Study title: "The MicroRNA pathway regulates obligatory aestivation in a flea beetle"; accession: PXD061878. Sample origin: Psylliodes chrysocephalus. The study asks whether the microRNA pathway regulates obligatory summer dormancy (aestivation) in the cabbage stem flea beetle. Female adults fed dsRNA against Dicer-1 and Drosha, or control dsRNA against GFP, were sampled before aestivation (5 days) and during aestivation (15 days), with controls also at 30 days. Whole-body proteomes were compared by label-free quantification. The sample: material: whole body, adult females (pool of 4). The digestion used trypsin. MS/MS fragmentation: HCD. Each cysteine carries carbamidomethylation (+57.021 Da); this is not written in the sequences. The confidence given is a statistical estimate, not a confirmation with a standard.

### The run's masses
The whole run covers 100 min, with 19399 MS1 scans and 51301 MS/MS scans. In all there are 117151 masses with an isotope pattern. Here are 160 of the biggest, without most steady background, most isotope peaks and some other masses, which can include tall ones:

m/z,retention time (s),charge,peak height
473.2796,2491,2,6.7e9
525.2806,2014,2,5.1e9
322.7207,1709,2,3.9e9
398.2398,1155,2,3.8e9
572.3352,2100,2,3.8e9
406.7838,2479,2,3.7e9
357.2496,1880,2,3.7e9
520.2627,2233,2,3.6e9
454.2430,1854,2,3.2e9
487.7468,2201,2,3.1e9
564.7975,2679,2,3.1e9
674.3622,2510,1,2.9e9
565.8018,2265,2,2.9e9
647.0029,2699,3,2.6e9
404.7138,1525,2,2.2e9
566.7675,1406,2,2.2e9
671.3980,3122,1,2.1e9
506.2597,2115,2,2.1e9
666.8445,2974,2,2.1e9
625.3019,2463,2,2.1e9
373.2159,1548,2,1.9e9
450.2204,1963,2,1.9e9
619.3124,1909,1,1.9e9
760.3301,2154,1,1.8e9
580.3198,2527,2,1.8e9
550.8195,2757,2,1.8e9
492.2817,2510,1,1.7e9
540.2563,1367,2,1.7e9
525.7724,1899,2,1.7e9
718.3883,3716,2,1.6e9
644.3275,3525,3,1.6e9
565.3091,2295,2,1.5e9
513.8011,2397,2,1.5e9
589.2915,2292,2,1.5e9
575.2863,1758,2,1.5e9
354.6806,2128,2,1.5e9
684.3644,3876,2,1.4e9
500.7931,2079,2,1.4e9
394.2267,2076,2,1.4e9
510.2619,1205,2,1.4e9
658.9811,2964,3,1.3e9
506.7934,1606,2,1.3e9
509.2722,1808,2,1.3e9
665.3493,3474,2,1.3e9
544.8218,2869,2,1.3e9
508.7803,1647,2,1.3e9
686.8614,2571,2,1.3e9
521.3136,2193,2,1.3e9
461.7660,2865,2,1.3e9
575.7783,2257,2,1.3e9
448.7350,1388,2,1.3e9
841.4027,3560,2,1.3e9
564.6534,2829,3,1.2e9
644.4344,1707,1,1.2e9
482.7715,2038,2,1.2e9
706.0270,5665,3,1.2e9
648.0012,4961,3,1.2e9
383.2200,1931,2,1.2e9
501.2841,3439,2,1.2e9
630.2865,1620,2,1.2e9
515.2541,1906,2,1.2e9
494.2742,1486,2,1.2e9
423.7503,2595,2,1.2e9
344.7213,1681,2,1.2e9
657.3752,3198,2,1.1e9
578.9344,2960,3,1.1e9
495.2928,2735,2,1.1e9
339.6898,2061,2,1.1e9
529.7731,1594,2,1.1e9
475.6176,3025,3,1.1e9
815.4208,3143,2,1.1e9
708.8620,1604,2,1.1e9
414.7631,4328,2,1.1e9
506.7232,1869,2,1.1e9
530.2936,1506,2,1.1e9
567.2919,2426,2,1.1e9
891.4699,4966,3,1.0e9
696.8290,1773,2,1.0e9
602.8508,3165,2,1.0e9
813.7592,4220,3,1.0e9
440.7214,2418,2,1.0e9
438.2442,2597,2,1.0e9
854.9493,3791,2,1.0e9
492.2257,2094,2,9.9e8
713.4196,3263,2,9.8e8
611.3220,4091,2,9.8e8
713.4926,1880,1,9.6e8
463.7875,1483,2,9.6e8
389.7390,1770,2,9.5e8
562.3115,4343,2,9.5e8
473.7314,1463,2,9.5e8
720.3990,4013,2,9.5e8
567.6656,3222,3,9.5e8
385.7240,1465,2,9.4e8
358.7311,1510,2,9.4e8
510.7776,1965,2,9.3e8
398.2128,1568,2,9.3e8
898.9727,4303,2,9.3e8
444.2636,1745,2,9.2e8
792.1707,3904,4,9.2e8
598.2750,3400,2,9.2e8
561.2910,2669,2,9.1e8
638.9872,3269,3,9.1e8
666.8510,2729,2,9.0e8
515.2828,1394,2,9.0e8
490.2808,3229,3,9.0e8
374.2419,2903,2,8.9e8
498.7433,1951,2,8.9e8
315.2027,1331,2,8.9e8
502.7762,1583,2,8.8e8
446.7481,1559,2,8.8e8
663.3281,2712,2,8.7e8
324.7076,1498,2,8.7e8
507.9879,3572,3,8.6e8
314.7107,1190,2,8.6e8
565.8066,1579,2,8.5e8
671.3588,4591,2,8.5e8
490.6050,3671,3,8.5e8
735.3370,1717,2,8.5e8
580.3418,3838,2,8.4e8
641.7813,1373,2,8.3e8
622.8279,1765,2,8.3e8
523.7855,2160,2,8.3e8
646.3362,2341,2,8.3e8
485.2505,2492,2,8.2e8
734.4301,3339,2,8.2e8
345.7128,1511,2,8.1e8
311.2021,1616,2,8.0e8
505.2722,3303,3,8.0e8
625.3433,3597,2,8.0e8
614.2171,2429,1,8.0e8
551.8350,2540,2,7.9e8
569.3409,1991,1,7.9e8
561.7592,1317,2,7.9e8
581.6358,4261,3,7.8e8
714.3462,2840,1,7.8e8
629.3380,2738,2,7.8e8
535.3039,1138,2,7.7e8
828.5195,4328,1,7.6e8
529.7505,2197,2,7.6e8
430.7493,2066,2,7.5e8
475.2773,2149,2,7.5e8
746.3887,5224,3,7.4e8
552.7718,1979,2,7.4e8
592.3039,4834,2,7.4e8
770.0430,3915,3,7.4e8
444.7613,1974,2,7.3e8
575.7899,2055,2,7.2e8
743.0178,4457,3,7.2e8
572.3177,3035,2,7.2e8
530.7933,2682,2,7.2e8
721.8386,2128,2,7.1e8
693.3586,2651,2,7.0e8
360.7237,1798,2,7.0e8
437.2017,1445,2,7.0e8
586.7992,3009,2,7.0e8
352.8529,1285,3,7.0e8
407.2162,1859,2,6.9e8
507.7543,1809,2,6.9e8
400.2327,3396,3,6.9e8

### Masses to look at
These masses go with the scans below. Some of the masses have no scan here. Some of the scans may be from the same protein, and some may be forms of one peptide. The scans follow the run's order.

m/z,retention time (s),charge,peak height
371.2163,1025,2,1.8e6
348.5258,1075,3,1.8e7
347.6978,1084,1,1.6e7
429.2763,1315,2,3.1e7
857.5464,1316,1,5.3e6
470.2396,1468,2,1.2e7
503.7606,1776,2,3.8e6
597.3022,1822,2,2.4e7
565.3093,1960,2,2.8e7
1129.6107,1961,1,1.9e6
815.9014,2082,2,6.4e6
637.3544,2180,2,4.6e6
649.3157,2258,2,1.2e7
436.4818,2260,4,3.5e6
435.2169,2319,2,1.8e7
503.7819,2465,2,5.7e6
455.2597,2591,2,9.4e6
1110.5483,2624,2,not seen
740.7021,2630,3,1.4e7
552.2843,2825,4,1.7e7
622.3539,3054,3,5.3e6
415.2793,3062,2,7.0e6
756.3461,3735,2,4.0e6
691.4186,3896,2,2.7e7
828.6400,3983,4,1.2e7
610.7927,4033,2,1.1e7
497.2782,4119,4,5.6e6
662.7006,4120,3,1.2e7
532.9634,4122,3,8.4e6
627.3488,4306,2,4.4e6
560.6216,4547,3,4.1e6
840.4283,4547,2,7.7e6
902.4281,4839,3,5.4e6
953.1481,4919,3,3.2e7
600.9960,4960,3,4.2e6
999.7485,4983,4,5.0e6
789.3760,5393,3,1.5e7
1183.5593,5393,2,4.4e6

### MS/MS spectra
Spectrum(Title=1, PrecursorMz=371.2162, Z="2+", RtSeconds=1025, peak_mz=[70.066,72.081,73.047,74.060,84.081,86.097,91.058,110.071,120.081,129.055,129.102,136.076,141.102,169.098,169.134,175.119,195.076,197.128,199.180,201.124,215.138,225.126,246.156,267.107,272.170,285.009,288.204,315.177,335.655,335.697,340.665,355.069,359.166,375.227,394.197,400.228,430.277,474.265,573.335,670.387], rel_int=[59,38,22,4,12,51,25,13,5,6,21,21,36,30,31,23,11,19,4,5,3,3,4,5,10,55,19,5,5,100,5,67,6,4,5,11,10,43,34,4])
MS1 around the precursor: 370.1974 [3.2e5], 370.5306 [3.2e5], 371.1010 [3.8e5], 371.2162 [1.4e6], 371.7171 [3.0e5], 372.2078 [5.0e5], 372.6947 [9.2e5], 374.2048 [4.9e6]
Peak annotations: 175.119: y1 +R, 288.204: y2 +L, 474.265: y4 +GE, 573.335: y5 +V, 670.387: y6 +P, 335.697: y6^2+, 169.098: b2 +AP, 141.102: a2, 169.134: PV-CO internal, 197.128: PV internal, 70.066: P immonium, 72.081: V immonium, 86.097: L/I immonium
Top candidate: APVGELR
Confidence in the match: 85%
Other candidates: anything else [15%]

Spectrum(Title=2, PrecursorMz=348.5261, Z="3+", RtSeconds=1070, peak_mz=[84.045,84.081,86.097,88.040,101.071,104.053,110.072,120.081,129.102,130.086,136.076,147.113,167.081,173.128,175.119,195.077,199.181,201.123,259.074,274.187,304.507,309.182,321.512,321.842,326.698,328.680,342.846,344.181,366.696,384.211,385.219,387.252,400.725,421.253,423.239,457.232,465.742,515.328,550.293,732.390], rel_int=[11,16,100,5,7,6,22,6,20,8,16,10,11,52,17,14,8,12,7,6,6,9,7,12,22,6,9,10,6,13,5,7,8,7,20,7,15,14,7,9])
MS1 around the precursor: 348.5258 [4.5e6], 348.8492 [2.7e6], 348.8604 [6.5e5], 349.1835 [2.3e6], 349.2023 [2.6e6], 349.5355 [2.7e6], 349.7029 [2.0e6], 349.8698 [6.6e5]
Peak annotations: 175.119: y1 +R, 274.187: y2 +V, 421.253: y3 +F, 550.293: y4 +E, 344.181: y5^2+ +H, 400.725: y6^2+ +I, 88.040: a1, 342.846: p-NH3^3+, 84.045: E-H2O immonium, 84.081: K-NH3 immonium, 86.097: L/I immonium, 110.072: H immonium, 120.081: F immonium
Top candidate: DKIHEFVR
Confidence in the match: 95%

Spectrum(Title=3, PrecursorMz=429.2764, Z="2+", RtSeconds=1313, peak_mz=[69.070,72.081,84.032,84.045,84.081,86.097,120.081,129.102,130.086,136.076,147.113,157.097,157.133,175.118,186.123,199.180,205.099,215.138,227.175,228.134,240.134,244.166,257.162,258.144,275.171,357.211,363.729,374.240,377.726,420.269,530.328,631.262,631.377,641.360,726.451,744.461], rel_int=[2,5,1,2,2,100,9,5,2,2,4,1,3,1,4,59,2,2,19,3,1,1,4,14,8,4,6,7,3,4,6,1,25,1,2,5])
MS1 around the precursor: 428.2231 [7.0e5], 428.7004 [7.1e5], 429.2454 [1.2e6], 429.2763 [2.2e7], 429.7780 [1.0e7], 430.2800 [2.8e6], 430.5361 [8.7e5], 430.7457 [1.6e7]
Peak annotations: 147.113: y1 +K, 275.171: y2 +Q, 374.240: y3 +V, 530.328: y5 +GV, 631.377: y6 +T, 744.461: y7 +L, 227.175: b2 +IL, 129.102: y1-H2O, 130.086: y1-NH3, 257.162: y2-H2O, 258.144: y2-NH3, 357.211: y3-NH3, 726.451: y7-H2O, 363.729: y7-H2O^2+, 199.180: a2, 420.269: p-H2O^2+, 157.097: GV internal, 215.138: LT internal, 228.134: VQ internal, 72.081: V immonium, 84.045: Q-NH3 immonium, 84.081: K-NH3 immonium, 86.097: L/I immonium
Top candidate: ILTGVVQK
Confidence in the match: 99%

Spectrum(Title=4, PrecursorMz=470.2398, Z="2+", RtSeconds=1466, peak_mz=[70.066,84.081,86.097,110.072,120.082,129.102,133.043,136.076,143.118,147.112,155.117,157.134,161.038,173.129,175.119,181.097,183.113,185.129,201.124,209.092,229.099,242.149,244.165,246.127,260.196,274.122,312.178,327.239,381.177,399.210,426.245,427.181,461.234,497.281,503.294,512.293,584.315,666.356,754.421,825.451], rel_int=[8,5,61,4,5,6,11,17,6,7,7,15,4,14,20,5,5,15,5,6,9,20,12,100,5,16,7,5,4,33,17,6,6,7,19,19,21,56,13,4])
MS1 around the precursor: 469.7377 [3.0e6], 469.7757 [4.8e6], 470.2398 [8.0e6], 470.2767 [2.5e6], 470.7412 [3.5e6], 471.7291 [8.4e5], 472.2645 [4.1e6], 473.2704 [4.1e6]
Peak annotations: 175.119: y1 +R, 503.294: y4 +SLQ, 666.356: y5 +Y, 274.122: b2 +CI, 133.043: a1, 246.127: a2, 461.234: p-H2O^2+, 173.129: SL-CO internal, 183.113: SL-H2O internal, 201.124: SL internal, 242.149: LQ internal, 86.097: L/I immonium, 136.076: Y immonium
Top candidate: CIYSLQR
Confidence in the match: 90%

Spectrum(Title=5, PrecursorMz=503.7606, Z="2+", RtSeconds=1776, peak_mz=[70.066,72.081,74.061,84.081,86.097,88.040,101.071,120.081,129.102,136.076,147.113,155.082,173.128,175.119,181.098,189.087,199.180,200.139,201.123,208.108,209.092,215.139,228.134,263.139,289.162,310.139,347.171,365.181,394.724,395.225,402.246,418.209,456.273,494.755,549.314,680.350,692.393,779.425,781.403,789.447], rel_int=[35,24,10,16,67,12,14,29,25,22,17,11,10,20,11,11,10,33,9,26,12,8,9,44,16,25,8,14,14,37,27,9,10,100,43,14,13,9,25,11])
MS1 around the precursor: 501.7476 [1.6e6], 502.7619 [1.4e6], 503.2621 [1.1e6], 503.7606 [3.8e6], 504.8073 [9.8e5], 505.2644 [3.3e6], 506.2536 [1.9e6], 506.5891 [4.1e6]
Peak annotations: 175.119: y1 +R, 289.162: y2 +N, 402.246: y3 +L, 549.314: y4 +F, 680.350: y5 +M, 781.403: y6 +T, 208.108: b2-H2O, 209.092: b2-NH3, 310.139: b3-NH3, 101.071: a1, 494.755: p-H2O^2+, 200.139: LN-CO internal, 228.134: LN internal, 70.066: P immonium, 74.061: T immonium, 86.097: L/I immonium, 120.081: F immonium
Top candidate: QPTMFLNR
Confidence in the match: 99%

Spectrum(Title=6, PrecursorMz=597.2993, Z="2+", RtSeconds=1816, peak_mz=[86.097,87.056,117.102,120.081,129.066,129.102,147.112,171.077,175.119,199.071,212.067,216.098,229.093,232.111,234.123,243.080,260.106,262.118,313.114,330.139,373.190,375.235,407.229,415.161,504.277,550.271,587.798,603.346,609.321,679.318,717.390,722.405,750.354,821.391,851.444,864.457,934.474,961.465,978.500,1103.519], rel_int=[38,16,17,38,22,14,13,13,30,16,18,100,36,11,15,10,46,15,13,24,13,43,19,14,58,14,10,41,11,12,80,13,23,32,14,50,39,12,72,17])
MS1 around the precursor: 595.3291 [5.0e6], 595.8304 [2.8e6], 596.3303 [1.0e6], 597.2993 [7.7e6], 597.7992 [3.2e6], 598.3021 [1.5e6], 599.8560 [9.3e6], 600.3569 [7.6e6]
Peak annotations: 175.119: y1 +R, 375.235: y3 +SL, 504.277: y4 +E, 603.346: y5 +V, 717.390: y6 +N, 864.457: y7 +F, 978.500: y8 +N, 216.098: b2 +TN, 330.139: b3 +N, 961.465: y8-NH3, 199.071: b2-NH3, 313.114: b3-NH3, 229.093: NN internal, 234.123: NF-CO internal, 262.118: NF internal, 86.097: L/I immonium, 87.056: N immonium, 120.081: F immonium
Top candidate: TNNFNVESLR
Confidence in the match: 99%

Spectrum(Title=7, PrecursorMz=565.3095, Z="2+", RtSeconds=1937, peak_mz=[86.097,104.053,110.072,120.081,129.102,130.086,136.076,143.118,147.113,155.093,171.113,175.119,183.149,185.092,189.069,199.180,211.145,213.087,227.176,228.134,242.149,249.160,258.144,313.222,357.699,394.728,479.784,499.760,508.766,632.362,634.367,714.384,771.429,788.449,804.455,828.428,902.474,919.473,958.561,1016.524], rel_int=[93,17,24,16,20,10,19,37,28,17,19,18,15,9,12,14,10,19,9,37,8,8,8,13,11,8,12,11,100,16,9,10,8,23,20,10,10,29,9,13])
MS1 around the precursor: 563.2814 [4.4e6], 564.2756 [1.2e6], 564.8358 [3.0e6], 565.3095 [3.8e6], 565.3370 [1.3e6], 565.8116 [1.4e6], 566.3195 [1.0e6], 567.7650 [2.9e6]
Peak annotations: 147.113: y1 +K, 919.473: y8, 1016.524: y9 +P, 508.766: y9^2+, 211.145: b2 +LP, 129.102: y1-H2O, 130.086: y1-NH3, 258.144: y2-NH3, 499.760: y9-H2O^2+, 183.149: a2, 185.092: PD-CO internal, 199.180: LL-CO internal, 213.087: PD internal, 227.176: LL internal, 242.149: LQ internal, 86.097: L/I immonium
Top candidate: LPDSSELLQK
Confidence in the match: 90%

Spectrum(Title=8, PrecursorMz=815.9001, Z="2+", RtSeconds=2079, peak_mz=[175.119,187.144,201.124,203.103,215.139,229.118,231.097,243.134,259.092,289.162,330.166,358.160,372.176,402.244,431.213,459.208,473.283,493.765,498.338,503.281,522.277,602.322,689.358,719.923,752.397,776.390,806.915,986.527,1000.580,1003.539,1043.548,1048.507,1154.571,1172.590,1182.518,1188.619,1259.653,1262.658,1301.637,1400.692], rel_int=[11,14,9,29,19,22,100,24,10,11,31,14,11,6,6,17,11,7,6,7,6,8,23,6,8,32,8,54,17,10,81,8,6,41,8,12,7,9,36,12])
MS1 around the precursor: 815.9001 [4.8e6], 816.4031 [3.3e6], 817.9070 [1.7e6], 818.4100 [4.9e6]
Peak annotations: 175.119: y1 +R, 289.162: y2 +N, 402.244: y3 +L, 473.283: y4 +A, 602.322: y5 +E, 689.358: y6 +S, 776.390: y7 +S, 986.527: y9 +PL, 493.765: y9^2+, 1043.548: y10 +G, 522.277: y10^2+, 1172.590: y11 +E, 1301.637: y12 +E, 1400.692: y13 +V, 231.097: b2 +TE, 330.166: b3 +V, 459.208: b4 +E, 1154.571: y11-H2O, 203.103: a2, 431.213: a4, 201.124: LS internal, 229.118: EV internal, 259.092: EE internal, 358.160: EVE internal
Top candidate: TEVEEGPLSSEALNR
Confidence in the match: 99%

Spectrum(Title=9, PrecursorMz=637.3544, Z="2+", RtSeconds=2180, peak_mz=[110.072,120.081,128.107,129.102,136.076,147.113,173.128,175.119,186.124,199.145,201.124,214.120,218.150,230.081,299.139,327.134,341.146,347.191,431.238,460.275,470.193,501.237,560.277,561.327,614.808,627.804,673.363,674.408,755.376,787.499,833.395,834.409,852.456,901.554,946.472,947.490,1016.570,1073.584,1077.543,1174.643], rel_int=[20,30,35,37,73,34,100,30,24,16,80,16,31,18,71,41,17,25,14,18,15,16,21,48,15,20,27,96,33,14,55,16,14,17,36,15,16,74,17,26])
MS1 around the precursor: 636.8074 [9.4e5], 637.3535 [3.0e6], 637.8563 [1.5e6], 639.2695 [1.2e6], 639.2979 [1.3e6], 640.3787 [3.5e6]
Peak annotations: 147.113: y1 +K, 218.150: y2 +A, 347.191: y3 +E, 460.275: y4 +I, 561.327: y5 +T, 674.408: y6 +I, 787.499: y7 +I, 1016.570: y9 +DN, 1073.584: y10 +G, 1174.643: y11 +T, 201.124: b2 +VT, 129.102: y1-H2O, 470.193: b5-NH3, 173.128: a2
Top candidate: VTGDNIITIEAK
Confidence in the match: 99%

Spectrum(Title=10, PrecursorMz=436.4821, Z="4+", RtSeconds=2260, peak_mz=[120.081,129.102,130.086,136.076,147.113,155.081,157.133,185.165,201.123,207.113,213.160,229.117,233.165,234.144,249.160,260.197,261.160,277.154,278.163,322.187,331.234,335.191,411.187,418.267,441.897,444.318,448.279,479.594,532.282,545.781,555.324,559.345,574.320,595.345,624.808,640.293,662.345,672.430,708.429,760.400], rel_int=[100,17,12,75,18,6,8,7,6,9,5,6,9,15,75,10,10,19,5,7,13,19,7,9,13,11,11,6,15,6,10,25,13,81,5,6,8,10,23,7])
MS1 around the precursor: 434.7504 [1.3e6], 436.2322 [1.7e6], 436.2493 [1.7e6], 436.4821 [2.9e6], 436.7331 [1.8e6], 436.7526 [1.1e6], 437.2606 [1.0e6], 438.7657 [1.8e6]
Peak annotations: 147.113: y1 +K, 234.144: y2 +S, 418.267: y4 +AL, 555.324: y5 +H, 278.163: y5^2+, 662.345: y11^2+, 441.897: y11^3+, 479.594: y12^3+ +L, 532.282: y14^3+ +SA, 129.102: y1-H2O, 130.086: y1-NH3, 201.123: y4-NH3^2+, 207.113: a2, 322.187: ALH internal, 120.081: F immonium
Top candidate: FSALHEFQNLHALSK via the M+1 peak
Confidence in the match: 99%

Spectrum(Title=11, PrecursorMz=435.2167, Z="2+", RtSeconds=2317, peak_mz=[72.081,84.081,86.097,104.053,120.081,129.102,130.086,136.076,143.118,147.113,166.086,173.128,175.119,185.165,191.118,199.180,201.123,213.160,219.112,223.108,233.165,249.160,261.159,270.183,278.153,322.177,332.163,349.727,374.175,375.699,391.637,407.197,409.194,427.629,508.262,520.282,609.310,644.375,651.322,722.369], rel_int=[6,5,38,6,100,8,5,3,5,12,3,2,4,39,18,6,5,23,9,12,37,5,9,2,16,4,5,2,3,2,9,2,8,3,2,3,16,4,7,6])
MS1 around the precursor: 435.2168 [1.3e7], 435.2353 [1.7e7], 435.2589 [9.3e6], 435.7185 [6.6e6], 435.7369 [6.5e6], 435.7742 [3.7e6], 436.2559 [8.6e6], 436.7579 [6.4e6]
Peak annotations: 147.113: y1 +K, 278.153: y2 +M, 407.197: y3 +E, 520.282: y4 +L, 651.322: y5 +M, 722.369: y6 +A, 219.112: b2 +FA, 129.102: y1-H2O, 130.086: y1-NH3, 191.118: a2, 374.175: MLE internal, 84.081: K-NH3 immonium, 86.097: L/I immonium, 104.053: M immonium, 120.081: F immonium
Top candidate: FAMLEMK
Confidence in the match: 99%

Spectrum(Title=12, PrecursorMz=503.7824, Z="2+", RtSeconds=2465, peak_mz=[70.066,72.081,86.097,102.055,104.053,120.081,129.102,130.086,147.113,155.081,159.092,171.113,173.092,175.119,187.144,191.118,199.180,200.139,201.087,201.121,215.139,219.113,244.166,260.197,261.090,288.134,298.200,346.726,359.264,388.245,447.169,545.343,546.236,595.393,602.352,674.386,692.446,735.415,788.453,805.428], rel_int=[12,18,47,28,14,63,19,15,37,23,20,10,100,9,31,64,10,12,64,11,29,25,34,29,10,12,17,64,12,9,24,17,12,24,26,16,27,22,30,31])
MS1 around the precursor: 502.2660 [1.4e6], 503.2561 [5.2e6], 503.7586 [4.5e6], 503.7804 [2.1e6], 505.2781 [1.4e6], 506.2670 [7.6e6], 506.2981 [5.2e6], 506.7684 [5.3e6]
Peak annotations: 147.113: y1 +K, 260.197: y2 +I, 602.352: y6, 788.453: y8 +SV, 219.113: b2 +AF, 129.102: y1-H2O, 130.086: y1-NH3, 288.134: b3-H2O, 191.118: a2, 72.081: V immonium, 86.097: L/I immonium, 120.081: F immonium
Top candidate: AFSVGGDLIK
Confidence in the match: 90%
Probably co-isolated: AEMEWVIK, charge 2, m/z 503.26; its peaks: 201.087: b2, 359.264: y3, 545.343: y4, 674.386: y5, 805.428: y6

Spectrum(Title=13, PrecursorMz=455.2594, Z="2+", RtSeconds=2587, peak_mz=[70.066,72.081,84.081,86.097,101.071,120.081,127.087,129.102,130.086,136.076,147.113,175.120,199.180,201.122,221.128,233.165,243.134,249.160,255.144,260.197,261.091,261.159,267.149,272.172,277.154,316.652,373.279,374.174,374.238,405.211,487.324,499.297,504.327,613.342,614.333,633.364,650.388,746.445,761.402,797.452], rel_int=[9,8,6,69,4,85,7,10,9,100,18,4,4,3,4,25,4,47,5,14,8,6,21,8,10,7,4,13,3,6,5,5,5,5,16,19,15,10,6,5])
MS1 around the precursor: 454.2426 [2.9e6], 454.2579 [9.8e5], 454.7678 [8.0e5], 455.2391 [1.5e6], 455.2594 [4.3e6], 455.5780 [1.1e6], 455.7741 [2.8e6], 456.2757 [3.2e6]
Peak annotations: 147.113: y1 +K, 260.197: y2 +I, 373.279: y3 +I, 633.364: y5 +EM, 746.445: y6 +L, 277.154: b2 +YL, 129.102: y1-H2O, 130.086: y1-NH3, 249.160: a2, 243.134: LE internal, 261.091: EM internal, 374.174: LEM internal, 84.081: K-NH3 immonium, 86.097: L/I immonium, 136.076: Y immonium
Top candidate: YLEMIIK
Confidence in the match: 99%
Probably co-isolated: LFYLQVK, charge 2, m/z 455.77; its peaks: 261.159: b2, 374.238: y3, 487.324: y4, 650.388: y5, 797.452: y6

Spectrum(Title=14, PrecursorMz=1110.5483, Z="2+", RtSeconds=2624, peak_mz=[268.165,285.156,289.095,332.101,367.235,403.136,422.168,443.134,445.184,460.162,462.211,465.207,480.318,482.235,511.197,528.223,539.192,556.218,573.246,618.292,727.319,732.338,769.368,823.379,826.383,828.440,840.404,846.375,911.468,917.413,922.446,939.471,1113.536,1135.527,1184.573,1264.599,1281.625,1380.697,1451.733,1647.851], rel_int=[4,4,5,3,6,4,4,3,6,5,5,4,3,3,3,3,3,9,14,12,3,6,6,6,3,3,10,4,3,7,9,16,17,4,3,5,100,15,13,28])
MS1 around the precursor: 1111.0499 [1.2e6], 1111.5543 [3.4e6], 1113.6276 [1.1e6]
Peak annotations: 422.168: y3 +CDK, 618.292: y5 +PV, 732.338: y6 +N, 846.375: y7 +N, 917.413: y8 +A, 1113.536: y10 +PV, 1184.573: y11 +A, 1281.625: y12 +P, 1380.697: y13 +V, 1451.733: y14 +A, 1647.851: y16 +PV, 285.156: b3 +IGN, 445.184: b4 +C, 573.246: b5 +Q, 769.368: b7 +PV, 840.404: b8 +A, 939.471: b9 +V, 1264.599: y12-NH3, 556.218: b5-NH3, 823.379: b8-NH3, 922.446: b9-NH3, 268.165: PVA internal, 289.095: CQ internal, 332.101: GNC internal, 367.235: PVAV internal, 403.136: NCQ internal, 460.162: GNCQ internal
Top candidate: IGNCQPVAVPAPVANNPVCDK
Confidence in the match: 75%
Other candidates: anything else [25%]

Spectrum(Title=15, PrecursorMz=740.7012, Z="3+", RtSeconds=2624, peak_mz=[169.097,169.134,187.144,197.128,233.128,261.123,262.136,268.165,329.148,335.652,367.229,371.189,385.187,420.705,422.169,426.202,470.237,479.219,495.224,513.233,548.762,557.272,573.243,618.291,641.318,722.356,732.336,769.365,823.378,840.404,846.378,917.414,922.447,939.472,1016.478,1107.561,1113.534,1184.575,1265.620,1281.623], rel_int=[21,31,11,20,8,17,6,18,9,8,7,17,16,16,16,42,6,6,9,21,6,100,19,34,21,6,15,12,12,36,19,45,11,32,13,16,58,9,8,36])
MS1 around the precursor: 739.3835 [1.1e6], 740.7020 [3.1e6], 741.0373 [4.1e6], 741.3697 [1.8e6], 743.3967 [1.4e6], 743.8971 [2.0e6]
Peak annotations: 262.136: y2 +DK, 422.169: y3 +C, 261.123: y4^2+ +V, 618.291: y5 +P, 732.336: y6 +N, 846.378: y7 +N, 917.414: y8 +A, 1016.478: y9 +V, 1113.534: y10 +P, 557.272: y10^2+, 1184.575: y11 +A, 1281.623: y12 +P, 641.318: y12^2+, 573.243: b5, 769.365: b7 +PV, 840.404: b8 +A, 939.472: b9 +V, 1107.561: b11 +PA, 548.762: y10-NH3^2+, 823.378: b8-NH3, 922.447: b9-NH3, 169.097: PA internal, 169.134: PV-CO internal, 197.128: PV internal, 268.165: PVA internal
Top candidate: IGNCQPVAVPAPVANNPVCDK
Confidence in the match: 75%
Other candidates: anything else [25%]

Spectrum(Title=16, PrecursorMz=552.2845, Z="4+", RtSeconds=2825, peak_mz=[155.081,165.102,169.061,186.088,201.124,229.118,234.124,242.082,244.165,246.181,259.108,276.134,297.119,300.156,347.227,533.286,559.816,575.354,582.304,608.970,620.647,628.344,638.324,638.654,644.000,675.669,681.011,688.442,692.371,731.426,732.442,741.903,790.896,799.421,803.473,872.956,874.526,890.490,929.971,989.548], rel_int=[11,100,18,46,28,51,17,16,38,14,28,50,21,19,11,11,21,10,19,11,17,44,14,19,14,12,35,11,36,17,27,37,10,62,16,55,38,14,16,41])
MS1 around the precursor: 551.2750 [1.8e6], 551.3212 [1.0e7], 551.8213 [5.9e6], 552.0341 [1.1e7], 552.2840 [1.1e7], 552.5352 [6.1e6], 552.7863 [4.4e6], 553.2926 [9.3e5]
Peak annotations: 246.181: y2 +VK, 347.227: y3 +T, 559.816: y9^2+, 628.344: y10^2+ +H, 692.371: y11^2+ +Q, 741.903: y12^2+ +V, 799.421: y13^2+ +D, 533.286: y13^3+, 872.956: y14^2+ +F, 582.304: y14^3+, 929.971: y15^2+ +N, 644.000: y16^3+ +A, 276.134: b2 +FQ, 790.896: y13-NH3^2+, 259.108: b2-NH3
Top candidate: FQANFDVQHFRPEEITVK via the M+1 peak
Confidence in the match: 99%

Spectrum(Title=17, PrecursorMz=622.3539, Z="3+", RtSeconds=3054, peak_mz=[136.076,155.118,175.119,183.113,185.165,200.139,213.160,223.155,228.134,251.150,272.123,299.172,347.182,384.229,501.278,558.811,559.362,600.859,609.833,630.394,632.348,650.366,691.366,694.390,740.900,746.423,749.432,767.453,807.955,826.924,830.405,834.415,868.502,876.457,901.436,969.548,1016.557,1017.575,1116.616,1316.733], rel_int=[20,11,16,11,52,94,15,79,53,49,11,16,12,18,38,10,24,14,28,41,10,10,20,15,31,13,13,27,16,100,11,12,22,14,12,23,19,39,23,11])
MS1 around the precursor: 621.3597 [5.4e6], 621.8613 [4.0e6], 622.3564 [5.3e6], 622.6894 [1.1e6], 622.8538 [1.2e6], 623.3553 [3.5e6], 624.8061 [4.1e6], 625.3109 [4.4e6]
Peak annotations: 175.119: y1 +R, 559.362: y5, 630.394: y6 +A, 767.453: y7 +H, 384.229: y7^2+, 868.502: y8 +T, 969.548: y9 +T, 1116.616: y10 +F, 558.811: y10^2+, 1316.733: y12 +TV, 694.390: y13^2+ +A, 807.955: y15^2+ +NI, 251.150: b2 +HI, 650.366: b6, 749.432: b7 +V, 347.182: b3-H2O, 632.348: b6-H2O, 223.155: a2, 299.172: NIA internal
Top candidate: HINIATVFTTHATLLGR
Confidence in the match: 99%

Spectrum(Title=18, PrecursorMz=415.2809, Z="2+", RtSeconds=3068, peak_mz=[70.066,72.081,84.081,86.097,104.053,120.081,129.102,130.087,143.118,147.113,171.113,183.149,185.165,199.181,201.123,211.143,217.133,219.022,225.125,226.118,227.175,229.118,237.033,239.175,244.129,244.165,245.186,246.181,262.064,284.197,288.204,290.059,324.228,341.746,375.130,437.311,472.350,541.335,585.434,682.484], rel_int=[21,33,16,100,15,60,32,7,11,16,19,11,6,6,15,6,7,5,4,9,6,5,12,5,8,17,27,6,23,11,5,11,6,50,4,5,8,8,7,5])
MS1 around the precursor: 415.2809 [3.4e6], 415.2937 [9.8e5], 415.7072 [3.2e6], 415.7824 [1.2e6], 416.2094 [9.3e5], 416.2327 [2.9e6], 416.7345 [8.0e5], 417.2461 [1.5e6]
Peak annotations: 147.113: y1 +K, 246.181: y2 +V, 472.350: y4 +LI, 585.434: y5 +I, 682.484: y6 +P, 341.746: y6^2+, 129.102: y1-H2O, 130.087: y1-NH3, 217.133: a2, 183.149: PI-CO internal, 199.181: IL-CO internal, 211.143: PI internal, 227.175: IL internal, 324.228: PIL internal, 437.311: PILI internal, 70.066: P immonium, 72.081: V immonium, 84.081: K-NH3 immonium, 86.097: L/I immonium, 120.081: F immonium
Top candidate: FPILIVK
Confidence in the match: 99%

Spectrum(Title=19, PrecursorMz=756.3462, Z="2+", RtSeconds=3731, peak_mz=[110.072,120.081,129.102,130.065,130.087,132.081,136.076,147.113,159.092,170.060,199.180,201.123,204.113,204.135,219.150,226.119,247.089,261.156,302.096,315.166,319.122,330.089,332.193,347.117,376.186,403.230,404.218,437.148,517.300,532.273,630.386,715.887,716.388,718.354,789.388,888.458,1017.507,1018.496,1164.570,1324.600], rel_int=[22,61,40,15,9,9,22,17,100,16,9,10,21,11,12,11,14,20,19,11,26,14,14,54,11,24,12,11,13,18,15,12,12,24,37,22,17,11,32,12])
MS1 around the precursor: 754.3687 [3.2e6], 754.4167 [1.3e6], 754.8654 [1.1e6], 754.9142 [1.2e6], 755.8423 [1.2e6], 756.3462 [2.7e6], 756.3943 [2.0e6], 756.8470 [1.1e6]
Peak annotations: 147.113: y1 +K, 261.156: y2 +N, 332.193: y3 +A, 403.230: y4 +A, 532.273: y5 +E, 718.354: y6 +W, 789.388: y7 +A, 888.458: y8 +V, 1017.507: y9 +E, 1164.570: y10 +F, 1324.600: y11 +C, 347.117: b2 +WC, 129.102: y1-H2O, 130.087: y1-NH3, 315.166: y3-NH3, 319.122: a2, 376.186: FEV internal, 437.148: CFE internal, 120.081: F immonium, 159.092: W immonium
Top candidate: WCFEVAWEAANK via the M+1 peak
Confidence in the match: 99%

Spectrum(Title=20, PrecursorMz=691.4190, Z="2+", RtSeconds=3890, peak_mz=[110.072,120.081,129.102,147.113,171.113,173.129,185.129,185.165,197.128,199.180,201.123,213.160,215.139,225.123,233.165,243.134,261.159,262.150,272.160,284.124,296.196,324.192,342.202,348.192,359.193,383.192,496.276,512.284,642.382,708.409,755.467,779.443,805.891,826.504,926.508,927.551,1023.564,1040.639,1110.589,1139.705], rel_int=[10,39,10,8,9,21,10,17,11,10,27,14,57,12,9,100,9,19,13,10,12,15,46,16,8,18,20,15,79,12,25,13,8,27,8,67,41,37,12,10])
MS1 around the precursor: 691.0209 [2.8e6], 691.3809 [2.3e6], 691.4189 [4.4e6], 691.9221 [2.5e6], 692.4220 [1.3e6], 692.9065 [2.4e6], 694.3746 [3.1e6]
Peak annotations: 147.113: y1 +K, 642.382: y6, 755.467: y7 +L, 826.504: y8 +A, 927.551: y9 +T, 1040.639: y10 +I, 1139.705: y11 +V, 243.134: b2 +EL, 342.202: b3 +V, 1023.564: b10, 129.102: y1-H2O, 225.123: b2-H2O, 324.192: b3-H2O, 215.139: a2, 185.129: AL internal, 185.165: LV-CO internal, 213.160: LV internal, 284.124: PGE internal, 383.192: PGEV internal, 496.276: PGEVI internal
Top candidate: ELVITALPGEVIK
Confidence in the match: 99%

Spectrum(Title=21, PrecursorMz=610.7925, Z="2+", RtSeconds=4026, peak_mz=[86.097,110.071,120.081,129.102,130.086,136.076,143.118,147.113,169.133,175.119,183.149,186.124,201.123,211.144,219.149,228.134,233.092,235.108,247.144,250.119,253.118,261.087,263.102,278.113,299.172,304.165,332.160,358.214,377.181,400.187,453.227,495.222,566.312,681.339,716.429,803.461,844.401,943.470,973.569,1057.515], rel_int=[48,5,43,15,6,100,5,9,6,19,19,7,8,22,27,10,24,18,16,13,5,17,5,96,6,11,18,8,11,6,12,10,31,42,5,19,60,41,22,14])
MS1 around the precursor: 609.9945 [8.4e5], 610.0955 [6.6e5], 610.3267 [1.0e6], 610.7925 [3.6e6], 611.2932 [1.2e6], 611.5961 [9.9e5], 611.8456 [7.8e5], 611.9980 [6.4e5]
Peak annotations: 175.119: y1 +R, 453.227: y3 +FM, 566.312: y4 +L, 681.339: y5 +D, 844.401: y6 +Y, 943.470: y7 +V, 1057.515: y8 +N, 278.113: b2 +YN, 377.181: b3 +V, 261.087: b2-NH3, 250.119: a2, 86.097: L/I immonium, 120.081: F immonium, 136.076: Y immonium
Top candidate: YNVYDLFMR
Confidence in the match: 99%
Probably co-isolated: VFGISTLDIVR, charge 2, m/z 610.36; its peaks: 247.144: b2, 304.165: b3, 716.429: y6, 803.461: y7, 973.569: y9

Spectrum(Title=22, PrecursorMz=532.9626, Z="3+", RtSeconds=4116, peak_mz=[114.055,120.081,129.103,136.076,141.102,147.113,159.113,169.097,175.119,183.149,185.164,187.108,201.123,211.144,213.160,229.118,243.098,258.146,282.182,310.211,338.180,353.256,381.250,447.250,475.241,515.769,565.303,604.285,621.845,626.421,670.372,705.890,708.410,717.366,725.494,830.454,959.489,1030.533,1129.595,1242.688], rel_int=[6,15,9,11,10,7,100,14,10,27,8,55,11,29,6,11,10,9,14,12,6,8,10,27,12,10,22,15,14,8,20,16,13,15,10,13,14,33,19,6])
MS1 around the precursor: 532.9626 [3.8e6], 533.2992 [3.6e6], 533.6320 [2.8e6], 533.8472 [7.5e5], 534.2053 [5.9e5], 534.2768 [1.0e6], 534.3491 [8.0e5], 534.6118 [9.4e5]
Peak annotations: 175.119: y1 +R, 338.180: y2 +Y, 475.241: y3 +H, 604.285: y4 +E, 717.366: y5 +L, 830.454: y6 +L, 959.489: y7 +E, 1030.533: y8 +A, 515.769: y8^2+, 1129.595: y9 +V, 565.303: y9^2+, 1242.688: y10 +L, 621.845: y10^2+, 670.372: y11^2+ +P, 447.250: y11^3+, 705.890: y12^2+ +A, 187.108: b2 +SV, 258.146: b3 +A, 169.097: b2-H2O, 159.113: a2, 183.149: PL-CO internal, 185.164: LV-CO internal, 211.144: PL internal, 213.160: LV internal, 282.182: APL internal, 310.211: PLV internal, 381.250: VAPL internal, 136.076: Y immonium
Top candidate: SVAPLVAELLEHYR
Confidence in the match: 99%

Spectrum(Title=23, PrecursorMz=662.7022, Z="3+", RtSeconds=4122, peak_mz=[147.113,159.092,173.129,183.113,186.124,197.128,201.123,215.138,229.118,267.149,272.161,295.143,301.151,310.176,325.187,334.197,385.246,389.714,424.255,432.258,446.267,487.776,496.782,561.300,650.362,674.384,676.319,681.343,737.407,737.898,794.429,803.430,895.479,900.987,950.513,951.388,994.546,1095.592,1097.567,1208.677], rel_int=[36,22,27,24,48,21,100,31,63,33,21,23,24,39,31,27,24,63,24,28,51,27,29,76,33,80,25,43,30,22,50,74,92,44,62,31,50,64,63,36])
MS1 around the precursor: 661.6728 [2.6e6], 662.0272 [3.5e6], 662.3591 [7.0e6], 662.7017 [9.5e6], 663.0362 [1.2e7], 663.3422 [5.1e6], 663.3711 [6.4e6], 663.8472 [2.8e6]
Peak annotations: 147.113: y1 +K, 310.176: y2 +Y, 681.343: y5 +EEL, 794.429: y6 +L, 895.479: y7 +T, 994.546: y8 +V, 1095.592: y9 +T, 1208.677: y10 +L, 737.407: y12^2+ +HQ, 900.987: y15^2+ +DVI, 186.124: b2 +GK, 301.151: b3 +D, 650.362: b6 +VIH, 389.714: b7^2+ +Q, 496.782: b9^2+ +LT, 487.776: b9-H2O^2+, 173.129: TV-CO internal, 183.113: TV-H2O internal, 197.128: LT-H2O internal, 201.123: TV internal, 215.138: LT internal
Top candidate: GKDVIHQLTVTLEELYK
Confidence in the match: 99%

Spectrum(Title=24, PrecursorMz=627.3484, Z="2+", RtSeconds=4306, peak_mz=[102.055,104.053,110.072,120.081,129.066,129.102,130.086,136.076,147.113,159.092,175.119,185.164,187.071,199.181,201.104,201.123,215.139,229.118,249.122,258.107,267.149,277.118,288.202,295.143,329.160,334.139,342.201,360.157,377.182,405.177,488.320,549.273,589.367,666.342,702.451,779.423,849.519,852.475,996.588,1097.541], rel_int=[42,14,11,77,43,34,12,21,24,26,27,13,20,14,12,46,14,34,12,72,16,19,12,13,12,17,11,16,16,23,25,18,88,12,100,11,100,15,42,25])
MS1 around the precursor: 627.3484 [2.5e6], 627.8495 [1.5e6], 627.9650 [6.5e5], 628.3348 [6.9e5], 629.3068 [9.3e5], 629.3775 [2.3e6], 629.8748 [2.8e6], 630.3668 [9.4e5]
Peak annotations: 175.119: y1 +R, 288.202: y2 +L, 488.320: y4 +SI, 589.367: y5 +T, 702.451: y6 +I, 849.519: y7 +F, 996.588: y8 +F, 129.066: b2 +AG, 258.107: b3 +E, 405.177: b4 +F, 377.182: a4, 187.071: GE internal, 201.123: SI internal, 215.139: IT internal, 249.122: EF-CO internal, 267.149: FF-CO internal, 277.118: EF internal, 295.143: FF internal, 334.139: GEF internal, 102.055: E immonium, 120.081: F immonium
Top candidate: AGEFFITSILR
Confidence in the match: 99%

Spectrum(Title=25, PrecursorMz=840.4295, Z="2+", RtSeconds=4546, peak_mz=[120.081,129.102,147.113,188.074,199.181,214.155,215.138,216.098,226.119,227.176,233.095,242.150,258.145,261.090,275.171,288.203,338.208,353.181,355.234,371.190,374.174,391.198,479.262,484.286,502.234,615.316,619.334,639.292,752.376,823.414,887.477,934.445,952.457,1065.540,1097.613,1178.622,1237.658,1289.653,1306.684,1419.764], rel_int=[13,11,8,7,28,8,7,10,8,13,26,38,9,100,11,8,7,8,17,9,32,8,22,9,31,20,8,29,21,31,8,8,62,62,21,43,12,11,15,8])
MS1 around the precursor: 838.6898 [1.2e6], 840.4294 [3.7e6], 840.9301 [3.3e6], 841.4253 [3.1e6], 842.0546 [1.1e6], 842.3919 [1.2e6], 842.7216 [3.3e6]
Peak annotations: 147.113: y1 +K, 275.171: y2 +Q, 479.262: y4 +GF, 639.292: y5 +C, 752.376: y6 +L, 823.414: y7 +A, 952.457: y8 +E, 1065.540: y9 +I, 1178.622: y10 +L, 1306.684: y11 +Q, 1419.764: y12 +I, 261.090: b2 +ME, 374.174: b3 +I, 502.234: b4 +Q, 615.316: b5 +L, 129.102: y1-H2O, 258.145: y2-NH3, 934.445: y8-H2O, 1289.653: y11-NH3, 233.095: a2, 199.181: LI-CO internal, 214.155: IQ-CO internal, 227.176: LI internal, 242.150: IQ internal, 353.181: EIQ-H2O internal, 355.234: IQL internal, 371.190: EIQ internal, 120.081: F immonium
Top candidate: MEIQLIEALCGFQK
Confidence in the match: 99%

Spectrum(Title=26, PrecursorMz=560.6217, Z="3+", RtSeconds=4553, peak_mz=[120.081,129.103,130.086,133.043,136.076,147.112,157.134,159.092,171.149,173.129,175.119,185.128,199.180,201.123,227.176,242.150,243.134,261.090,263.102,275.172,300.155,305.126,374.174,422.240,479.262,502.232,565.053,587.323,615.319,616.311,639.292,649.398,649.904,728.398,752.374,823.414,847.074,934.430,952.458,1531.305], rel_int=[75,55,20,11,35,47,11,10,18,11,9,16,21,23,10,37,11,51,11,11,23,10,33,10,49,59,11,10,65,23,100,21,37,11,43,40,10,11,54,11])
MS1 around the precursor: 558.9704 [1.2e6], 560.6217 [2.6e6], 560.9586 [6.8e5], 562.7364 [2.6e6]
The same neutral mass as scan 25, in a different charge state and at about the same time. Recurring here: scan 25's b5, y1, y2, y4, y5, y6, y7 and y8.
Peak annotations: 147.112: y1 +K, 275.172: y2 +Q, 422.240: y3 +F, 479.262: y4 +G, 639.292: y5 +C, 752.374: y6 +L, 823.414: y7 +A, 952.458: y8 +E, 261.090: b2 +ME, 374.174: b3 +I, 502.232: b4 +Q, 615.319: b5 +L, 728.398: b6 +I, 129.103: y1-H2O, 130.086: y1-NH3, 587.323: a5, 157.134: AL-CO internal, 185.128: AL internal, 199.180: LI-CO internal, 227.176: LI internal, 242.150: IQ internal, 243.134: EI internal, 120.081: F immonium, 133.043: C(cam) immonium
Top candidate: MEIQLIEALCGFQK
Confidence in the match: 99%

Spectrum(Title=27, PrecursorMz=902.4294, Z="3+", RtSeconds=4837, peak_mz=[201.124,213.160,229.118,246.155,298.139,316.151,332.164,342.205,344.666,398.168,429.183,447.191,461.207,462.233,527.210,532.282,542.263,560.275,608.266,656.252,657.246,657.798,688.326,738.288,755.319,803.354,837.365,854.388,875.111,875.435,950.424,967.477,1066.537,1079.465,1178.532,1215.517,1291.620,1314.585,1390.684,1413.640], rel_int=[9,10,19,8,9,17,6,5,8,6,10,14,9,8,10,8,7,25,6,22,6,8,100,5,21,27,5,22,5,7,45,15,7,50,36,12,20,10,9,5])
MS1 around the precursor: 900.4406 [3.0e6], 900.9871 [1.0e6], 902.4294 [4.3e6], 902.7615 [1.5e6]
Peak annotations: 246.155: y2 +AR, 462.233: y4 +SE, 688.326: y6 +PE, 344.666: y6^2+, 803.354: y7 +D, 950.424: y8 +F, 1079.465: y9 +E, 1178.532: y10 +V, 1291.620: y11 +L, 1390.684: y12 +V, 229.118: b2 +VE, 316.151: b3 +S, 447.191: b4 +M, 560.275: b5 +I, 1215.517: b11, 1314.585: b12 +V, 1413.640: b13 +V, 298.139: b3-H2O, 429.183: b4-H2O, 542.263: b5-H2O, 201.124: a2, 532.282: a5, 213.160: VL internal, 332.164: SMI internal, 342.205: LVE internal, 398.168: PDNA internal, 461.207: ESMI internal, 527.210: PDNAE internal, 656.252: PDNAEE internal
Top candidate: VESMIPDNAEEVVLVEFDPESEAR via the M+1 peak
Confidence in the match: 99%

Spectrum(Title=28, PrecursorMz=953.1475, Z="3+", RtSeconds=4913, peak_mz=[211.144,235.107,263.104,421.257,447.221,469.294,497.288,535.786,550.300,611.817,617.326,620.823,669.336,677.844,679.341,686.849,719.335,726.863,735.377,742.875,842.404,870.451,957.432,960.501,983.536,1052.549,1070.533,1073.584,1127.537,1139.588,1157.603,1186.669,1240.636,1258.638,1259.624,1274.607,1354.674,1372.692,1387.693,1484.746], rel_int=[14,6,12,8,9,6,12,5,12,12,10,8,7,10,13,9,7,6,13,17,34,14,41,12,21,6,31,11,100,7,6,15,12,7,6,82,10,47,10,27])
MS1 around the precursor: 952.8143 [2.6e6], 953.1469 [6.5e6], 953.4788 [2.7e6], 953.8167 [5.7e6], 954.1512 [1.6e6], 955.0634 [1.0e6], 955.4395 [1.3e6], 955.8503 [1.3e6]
Peak annotations: 421.257: y3 +FVR, 550.300: y4 +E, 679.341: y5 +E, 842.404: y6 +Y, 957.432: y7 +D, 1127.537: y9 +GL, 1274.607: y10 +F, 1387.693: y11 +L, 1484.746: y12 +P, 742.875: y12^2+, 497.288: b4, 870.451: b7 +PEF, 983.536: b8 +L, 535.786: b9^2+ +S, 1157.603: b10 +S, 1258.638: b11 +T, 1372.692: b12 +N, 686.849: b12^2+, 735.377: b13^2+ +P, 1052.549: b9-H2O, 1139.588: b10-H2O, 1240.636: b11-H2O, 620.823: b11-H2O^2+, 1354.674: b12-H2O, 677.844: b12-H2O^2+, 726.863: b13-NH3^2+, 469.294: a4, 211.144: PL internal
Top candidate: IVFHPEFLSSTNPLFGLDYEEFVR via the M+1 peak
Confidence in the match: 99%

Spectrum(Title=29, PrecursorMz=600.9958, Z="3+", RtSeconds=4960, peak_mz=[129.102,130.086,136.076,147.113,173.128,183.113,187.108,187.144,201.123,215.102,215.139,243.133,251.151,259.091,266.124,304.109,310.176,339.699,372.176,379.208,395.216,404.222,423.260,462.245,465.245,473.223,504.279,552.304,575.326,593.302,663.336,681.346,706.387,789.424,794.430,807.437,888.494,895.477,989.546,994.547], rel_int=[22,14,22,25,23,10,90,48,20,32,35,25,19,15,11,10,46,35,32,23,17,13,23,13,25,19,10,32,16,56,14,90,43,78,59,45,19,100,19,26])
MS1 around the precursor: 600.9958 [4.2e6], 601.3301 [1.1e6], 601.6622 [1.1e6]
Against scan 23, this peptide measures about 185.12 Da lighter. Recurring here: that scan's y1, y2, y5, y6, y7 and y8. Moved by the same mass, divided by the ion's charge: scan 23's b6 to 465.245 (b4 here), b9^2+ to 404.222 (b7^2+ here).
Peak annotations: 147.113: y1 +K, 310.176: y2 +Y, 423.260: y3 +L, 552.304: y4 +E, 681.346: y5 +E, 794.430: y6 +L, 895.477: y7 +T, 994.547: y8 +V, 215.102: b2 +DV, 465.245: b4 +IH, 593.302: b5 +Q, 706.387: b6 +L, 807.437: b7 +T, 404.222: b7^2+, 504.279: b9^2+ +VT, 129.102: y1-H2O, 130.086: y1-NH3, 663.336: y5-H2O, 789.424: b7-H2O, 395.216: b7-H2O^2+, 888.494: b8-H2O, 989.546: b9-H2O, 187.108: a2, 173.128: TV-CO internal, 183.113: TV-H2O internal, 187.144: LT-CO internal, 201.123: TV internal, 215.139: LT internal, 243.133: LE internal, 251.151: IH internal, 259.091: EE internal, 266.124: HQ internal, 372.176: LEE internal, 379.208: IHQ internal, 473.223: TLEE internal, 136.076: Y immonium
Top candidate: DVIHQLTVTLEELYK
Confidence in the match: 99%

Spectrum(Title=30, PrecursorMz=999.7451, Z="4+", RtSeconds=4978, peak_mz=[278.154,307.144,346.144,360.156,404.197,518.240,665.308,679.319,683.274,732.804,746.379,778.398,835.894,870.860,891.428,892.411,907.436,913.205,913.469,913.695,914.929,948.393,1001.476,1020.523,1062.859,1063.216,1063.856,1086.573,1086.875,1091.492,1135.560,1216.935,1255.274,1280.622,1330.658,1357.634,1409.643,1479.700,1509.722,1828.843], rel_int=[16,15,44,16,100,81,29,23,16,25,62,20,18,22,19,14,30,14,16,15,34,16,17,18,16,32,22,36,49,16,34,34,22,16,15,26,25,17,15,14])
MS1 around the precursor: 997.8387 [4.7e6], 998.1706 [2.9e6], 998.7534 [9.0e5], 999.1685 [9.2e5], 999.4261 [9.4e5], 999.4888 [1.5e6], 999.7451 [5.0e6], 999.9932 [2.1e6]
Peak annotations: 278.154: y2 +MK, 746.379: y6, 1091.492: y9 +TED, 1479.700: y13, 1828.843: y16 +PHD, 914.929: y16^2+, 1062.859: y28^3+, 1135.560: y30^3+ +FA, 1216.935: y32^3+ +PF, 1255.274: y33^3+ +D, 346.144: b3 +MVD, 1357.634: y24-NH3^2+, 360.156: DPF internal
Top candidate: MVDPFFASVIRPFGPVIEYPHDGAFLTEDPEEIMK via the M+2 peak
Confidence in the match: 90%

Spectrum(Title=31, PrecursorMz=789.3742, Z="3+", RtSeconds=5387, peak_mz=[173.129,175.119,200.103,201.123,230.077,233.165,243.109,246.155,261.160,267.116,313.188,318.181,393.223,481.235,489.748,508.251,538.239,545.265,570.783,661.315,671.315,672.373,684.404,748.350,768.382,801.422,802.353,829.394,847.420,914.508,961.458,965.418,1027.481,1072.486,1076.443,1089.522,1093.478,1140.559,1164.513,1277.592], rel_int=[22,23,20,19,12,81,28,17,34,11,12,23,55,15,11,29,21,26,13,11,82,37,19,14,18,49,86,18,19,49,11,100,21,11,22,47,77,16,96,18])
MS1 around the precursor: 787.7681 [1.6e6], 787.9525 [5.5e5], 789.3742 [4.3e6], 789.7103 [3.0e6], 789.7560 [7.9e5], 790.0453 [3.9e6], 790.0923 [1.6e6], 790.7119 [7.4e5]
Peak annotations: 175.119: y1 +R, 246.155: y2 +A, 393.223: y3 +F, 508.251: y4 +D, 671.315: y5 +Y, 802.353: y6 +M, 965.418: y7 +Y, 1093.478: y8 +Q, 1164.513: y9 +A, 1277.592: y10 +L, 261.160: b2 +FI, 318.181: b3 +G, 661.315: b6 +LDD, 748.350: b7 +S, 847.420: b8 +V, 961.458: b9 +N, 1089.522: b10 +Q, 1076.443: y8-NH3, 538.239: y8-H2O^2+, 1072.486: b10-NH3, 233.165: a2, 200.103: AQ internal, 243.109: NQ internal, 313.188: QLA internal
Top candidate: FIGLDDSVNQLAQYMYDFAR
Confidence in the match: 99%

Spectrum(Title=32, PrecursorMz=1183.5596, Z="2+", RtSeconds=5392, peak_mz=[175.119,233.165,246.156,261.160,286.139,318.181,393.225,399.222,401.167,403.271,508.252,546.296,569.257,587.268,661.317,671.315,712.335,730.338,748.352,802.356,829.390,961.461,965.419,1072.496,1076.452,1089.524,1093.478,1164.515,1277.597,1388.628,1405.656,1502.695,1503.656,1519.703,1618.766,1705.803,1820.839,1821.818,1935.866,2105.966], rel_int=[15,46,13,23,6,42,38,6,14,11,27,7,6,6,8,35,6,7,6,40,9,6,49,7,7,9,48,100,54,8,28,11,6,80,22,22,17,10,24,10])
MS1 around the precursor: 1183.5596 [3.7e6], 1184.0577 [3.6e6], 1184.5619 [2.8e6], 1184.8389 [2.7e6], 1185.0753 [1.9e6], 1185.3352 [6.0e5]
The same neutral mass as scan 31, at another charge and at about the same time. Recurring here: scan 31's y3, y4, y5, y6, y7, y8, y9 and y10.
Peak annotations: 175.119: y1 +R, 246.156: y2 +A, 393.225: y3 +F, 508.252: y4 +D, 671.315: y5 +Y, 802.356: y6 +M, 965.419: y7 +Y, 1093.478: y8 +Q, 1164.515: y9 +A, 1277.597: y10 +L, 1405.656: y11 +Q, 1519.703: y12 +N, 1618.766: y13 +V, 1705.803: y14 +S, 1820.839: y15 +D, 1935.866: y16 +D, 2105.966: y18 +GL, 261.160: b2 +FI, 318.181: b3 +G, 546.296: b5 +LD, 661.317: b6 +D, 748.352: b7 +S, 961.461: b9 +VN, 1089.524: b10 +Q, 1076.452: y8-NH3, 1388.628: y11-NH3, 730.338: b7-H2O, 1072.496: b10-NH3, 233.165: a2, 286.139: GLD internal, 399.222: IGLD internal, 401.167: GLDD internal
Top candidate: FIGLDDSVNQLAQYMYDFAR
Confidence in the match: 99%

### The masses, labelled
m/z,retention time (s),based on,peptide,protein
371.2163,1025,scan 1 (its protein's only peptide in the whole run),APVGELR,Carboxylic ester hydrolase (A0A9P0G9G0) (rests on one peptide)
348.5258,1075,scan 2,DKIHEFVR,Glycogen [starch] synthase (A0A9P0GFC7)
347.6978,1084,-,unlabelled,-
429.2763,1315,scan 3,ILTGVVQK,Small ribosomal subunit protein uS17 (A0A9P0DEX2)
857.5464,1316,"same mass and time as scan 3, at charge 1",ILTGVVQK,Small ribosomal subunit protein uS17 (A0A9P0DEX2)
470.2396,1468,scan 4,CIYSLQR,Glycogen [starch] synthase (A0A9P0GFC7)
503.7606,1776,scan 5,QPTMFLNR,Small ribosomal subunit protein uS17 (A0A9P0DEX2)
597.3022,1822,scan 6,TNNFNVESLR,Glycogen [starch] synthase (A0A9P0GFC7)
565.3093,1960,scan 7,LPDSSELLQK,Glycogen [starch] synthase (A0A9P0GFC7)
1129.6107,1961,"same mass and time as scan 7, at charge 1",LPDSSELLQK,Glycogen [starch] synthase (A0A9P0GFC7)
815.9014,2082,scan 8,TEVEEGPLSSEALNR,Glycogen [starch] synthase (A0A9P0GFC7)
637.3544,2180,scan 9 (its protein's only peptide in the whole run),VTGDNIITIEAK,SHSP domain-containing protein (A0A9P0GC56) (rests on one peptide)
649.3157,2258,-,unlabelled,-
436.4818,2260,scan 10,FSALHEFQNLHALSK via the M+1 peak,Glycogen [starch] synthase (A0A9P0GFC7)
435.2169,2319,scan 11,FAMLEMK,Cytochrome P450 (A0A9P0CYY6)
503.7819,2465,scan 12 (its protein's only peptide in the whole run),AFSVGGDLIK,"3-hydroxyisobutyryl-CoA hydrolase, mitochondrial (A0A9P0CYV3) (rests on one peptide)"
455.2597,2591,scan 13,YLEMIIK,Cytochrome P450 (A0A9P0CYY6)
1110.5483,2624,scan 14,IGNCQPVAVPAPVANNPVCDK (uncertain),-
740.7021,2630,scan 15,IGNCQPVAVPAPVANNPVCDK (uncertain),-
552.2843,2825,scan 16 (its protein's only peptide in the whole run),FQANFDVQHFRPEEITVK via the M+1 peak,SHSP domain-containing protein (A0A9P0GC56) (rests on one peptide)
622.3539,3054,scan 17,HINIATVFTTHATLLGR,Glycogen [starch] synthase (A0A9P0GFC7)
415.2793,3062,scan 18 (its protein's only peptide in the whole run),FPILIVK,Uncharacterized protein (A0A9P0CFB1) (rests on one peptide)
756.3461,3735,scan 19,WCFEVAWEAANK via the M+1 peak,Glycogen [starch] synthase (A0A9P0GFC7)
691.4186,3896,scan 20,ELVITALPGEVIK,DnaJ homolog subfamily A member 1 (A0A9P0CVB0)
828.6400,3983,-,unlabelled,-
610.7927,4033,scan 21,YNVYDLFMR,DnaJ homolog subfamily A member 1 (A0A9P0CVB0)
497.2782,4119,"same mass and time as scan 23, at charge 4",GKDVIHQLTVTLEELYK,DnaJ homolog subfamily A member 1 (A0A9P0CVB0)
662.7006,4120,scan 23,GKDVIHQLTVTLEELYK,DnaJ homolog subfamily A member 1 (A0A9P0CVB0)
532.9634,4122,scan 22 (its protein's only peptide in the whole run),SVAPLVAELLEHYR,Carboxypeptidase (A0A9P0CVI5) (rests on one peptide)
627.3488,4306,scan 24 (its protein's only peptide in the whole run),AGEFFITSILR,"Lipoyl synthase, mitochondrial (A0A9P0GDH3) (rests on one peptide)"
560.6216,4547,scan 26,MEIQLIEALCGFQK,DnaJ homolog subfamily A member 1 (A0A9P0CVB0)
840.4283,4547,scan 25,MEIQLIEALCGFQK,DnaJ homolog subfamily A member 1 (A0A9P0CVB0)
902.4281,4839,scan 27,VESMIPDNAEEVVLVEFDPESEAR via the M+1 peak,DnaJ homolog subfamily A member 1 (A0A9P0CVB0)
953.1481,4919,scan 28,IVFHPEFLSSTNPLFGLDYEEFVR via the M+1 peak,Glycogen [starch] synthase (A0A9P0GFC7)
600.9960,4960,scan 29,DVIHQLTVTLEELYK,DnaJ homolog subfamily A member 1 (A0A9P0CVB0)
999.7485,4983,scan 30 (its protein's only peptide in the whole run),MVDPFFASVIRPFGPVIEYPHDGAFLTEDPEEIMK via the M+2 peak,Carboxylic ester hydrolase (A0A9P0G9G0) (rests on one peptide)
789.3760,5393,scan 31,FIGLDDSVNQLAQYMYDFAR,Glycogen [starch] synthase (A0A9P0GFC7)
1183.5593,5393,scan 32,FIGLDDSVNQLAQYMYDFAR,Glycogen [starch] synthase (A0A9P0GFC7)

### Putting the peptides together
- Scans 1 and 30: 2 peptides of Carboxylic ester hydrolase (PSYICH_LOCUS2769, A0A9P0G9G0). These scans cover residues 38-44 and 269-303 of its 571 residues.
- Scans 2, 4, 6, 7, 8, 10, 17, 19, 28, 31 and 32: 10 peptides of Glycogen [starch] synthase (PSYICH_LOCUS8756, A0A9P0GFC7). These scans cover residues 35-46, 82-96, 207-223, 299-321, 384-393, 425-434, 443-449, 487-510 and 569-588 of its 690 residues.
- Scans 3 and 5: 2 peptides of Small ribosomal subunit protein uS17 (PSYICH_LOCUS15155, A0A9P0DEX2). These scans cover residues 12-19 and 69-76 of its 155 residues.
- Scans 9 and 16: 2 peptides of SHSP domain-containing protein (PSYICH_LOCUS5241, A0A9P0GC56). These scans cover residues 70-99 of its 178 residues.
- Scans 11 and 13: 2 peptides of Cytochrome P450 (PSYICH_LOCUS8502, A0A9P0CYY6). These scans cover residues 360-366 and 451-457 of its 501 residues.
- Scans 20, 21, 23, 25, 26, 27 and 29: 6 peptides of DnaJ homolog subfamily A member 1 (PSYICH_LOCUS5665, A0A9P0CVB0). These scans cover residues 108-124, 258-280, 289-301 and 353-376 of its 402 residues.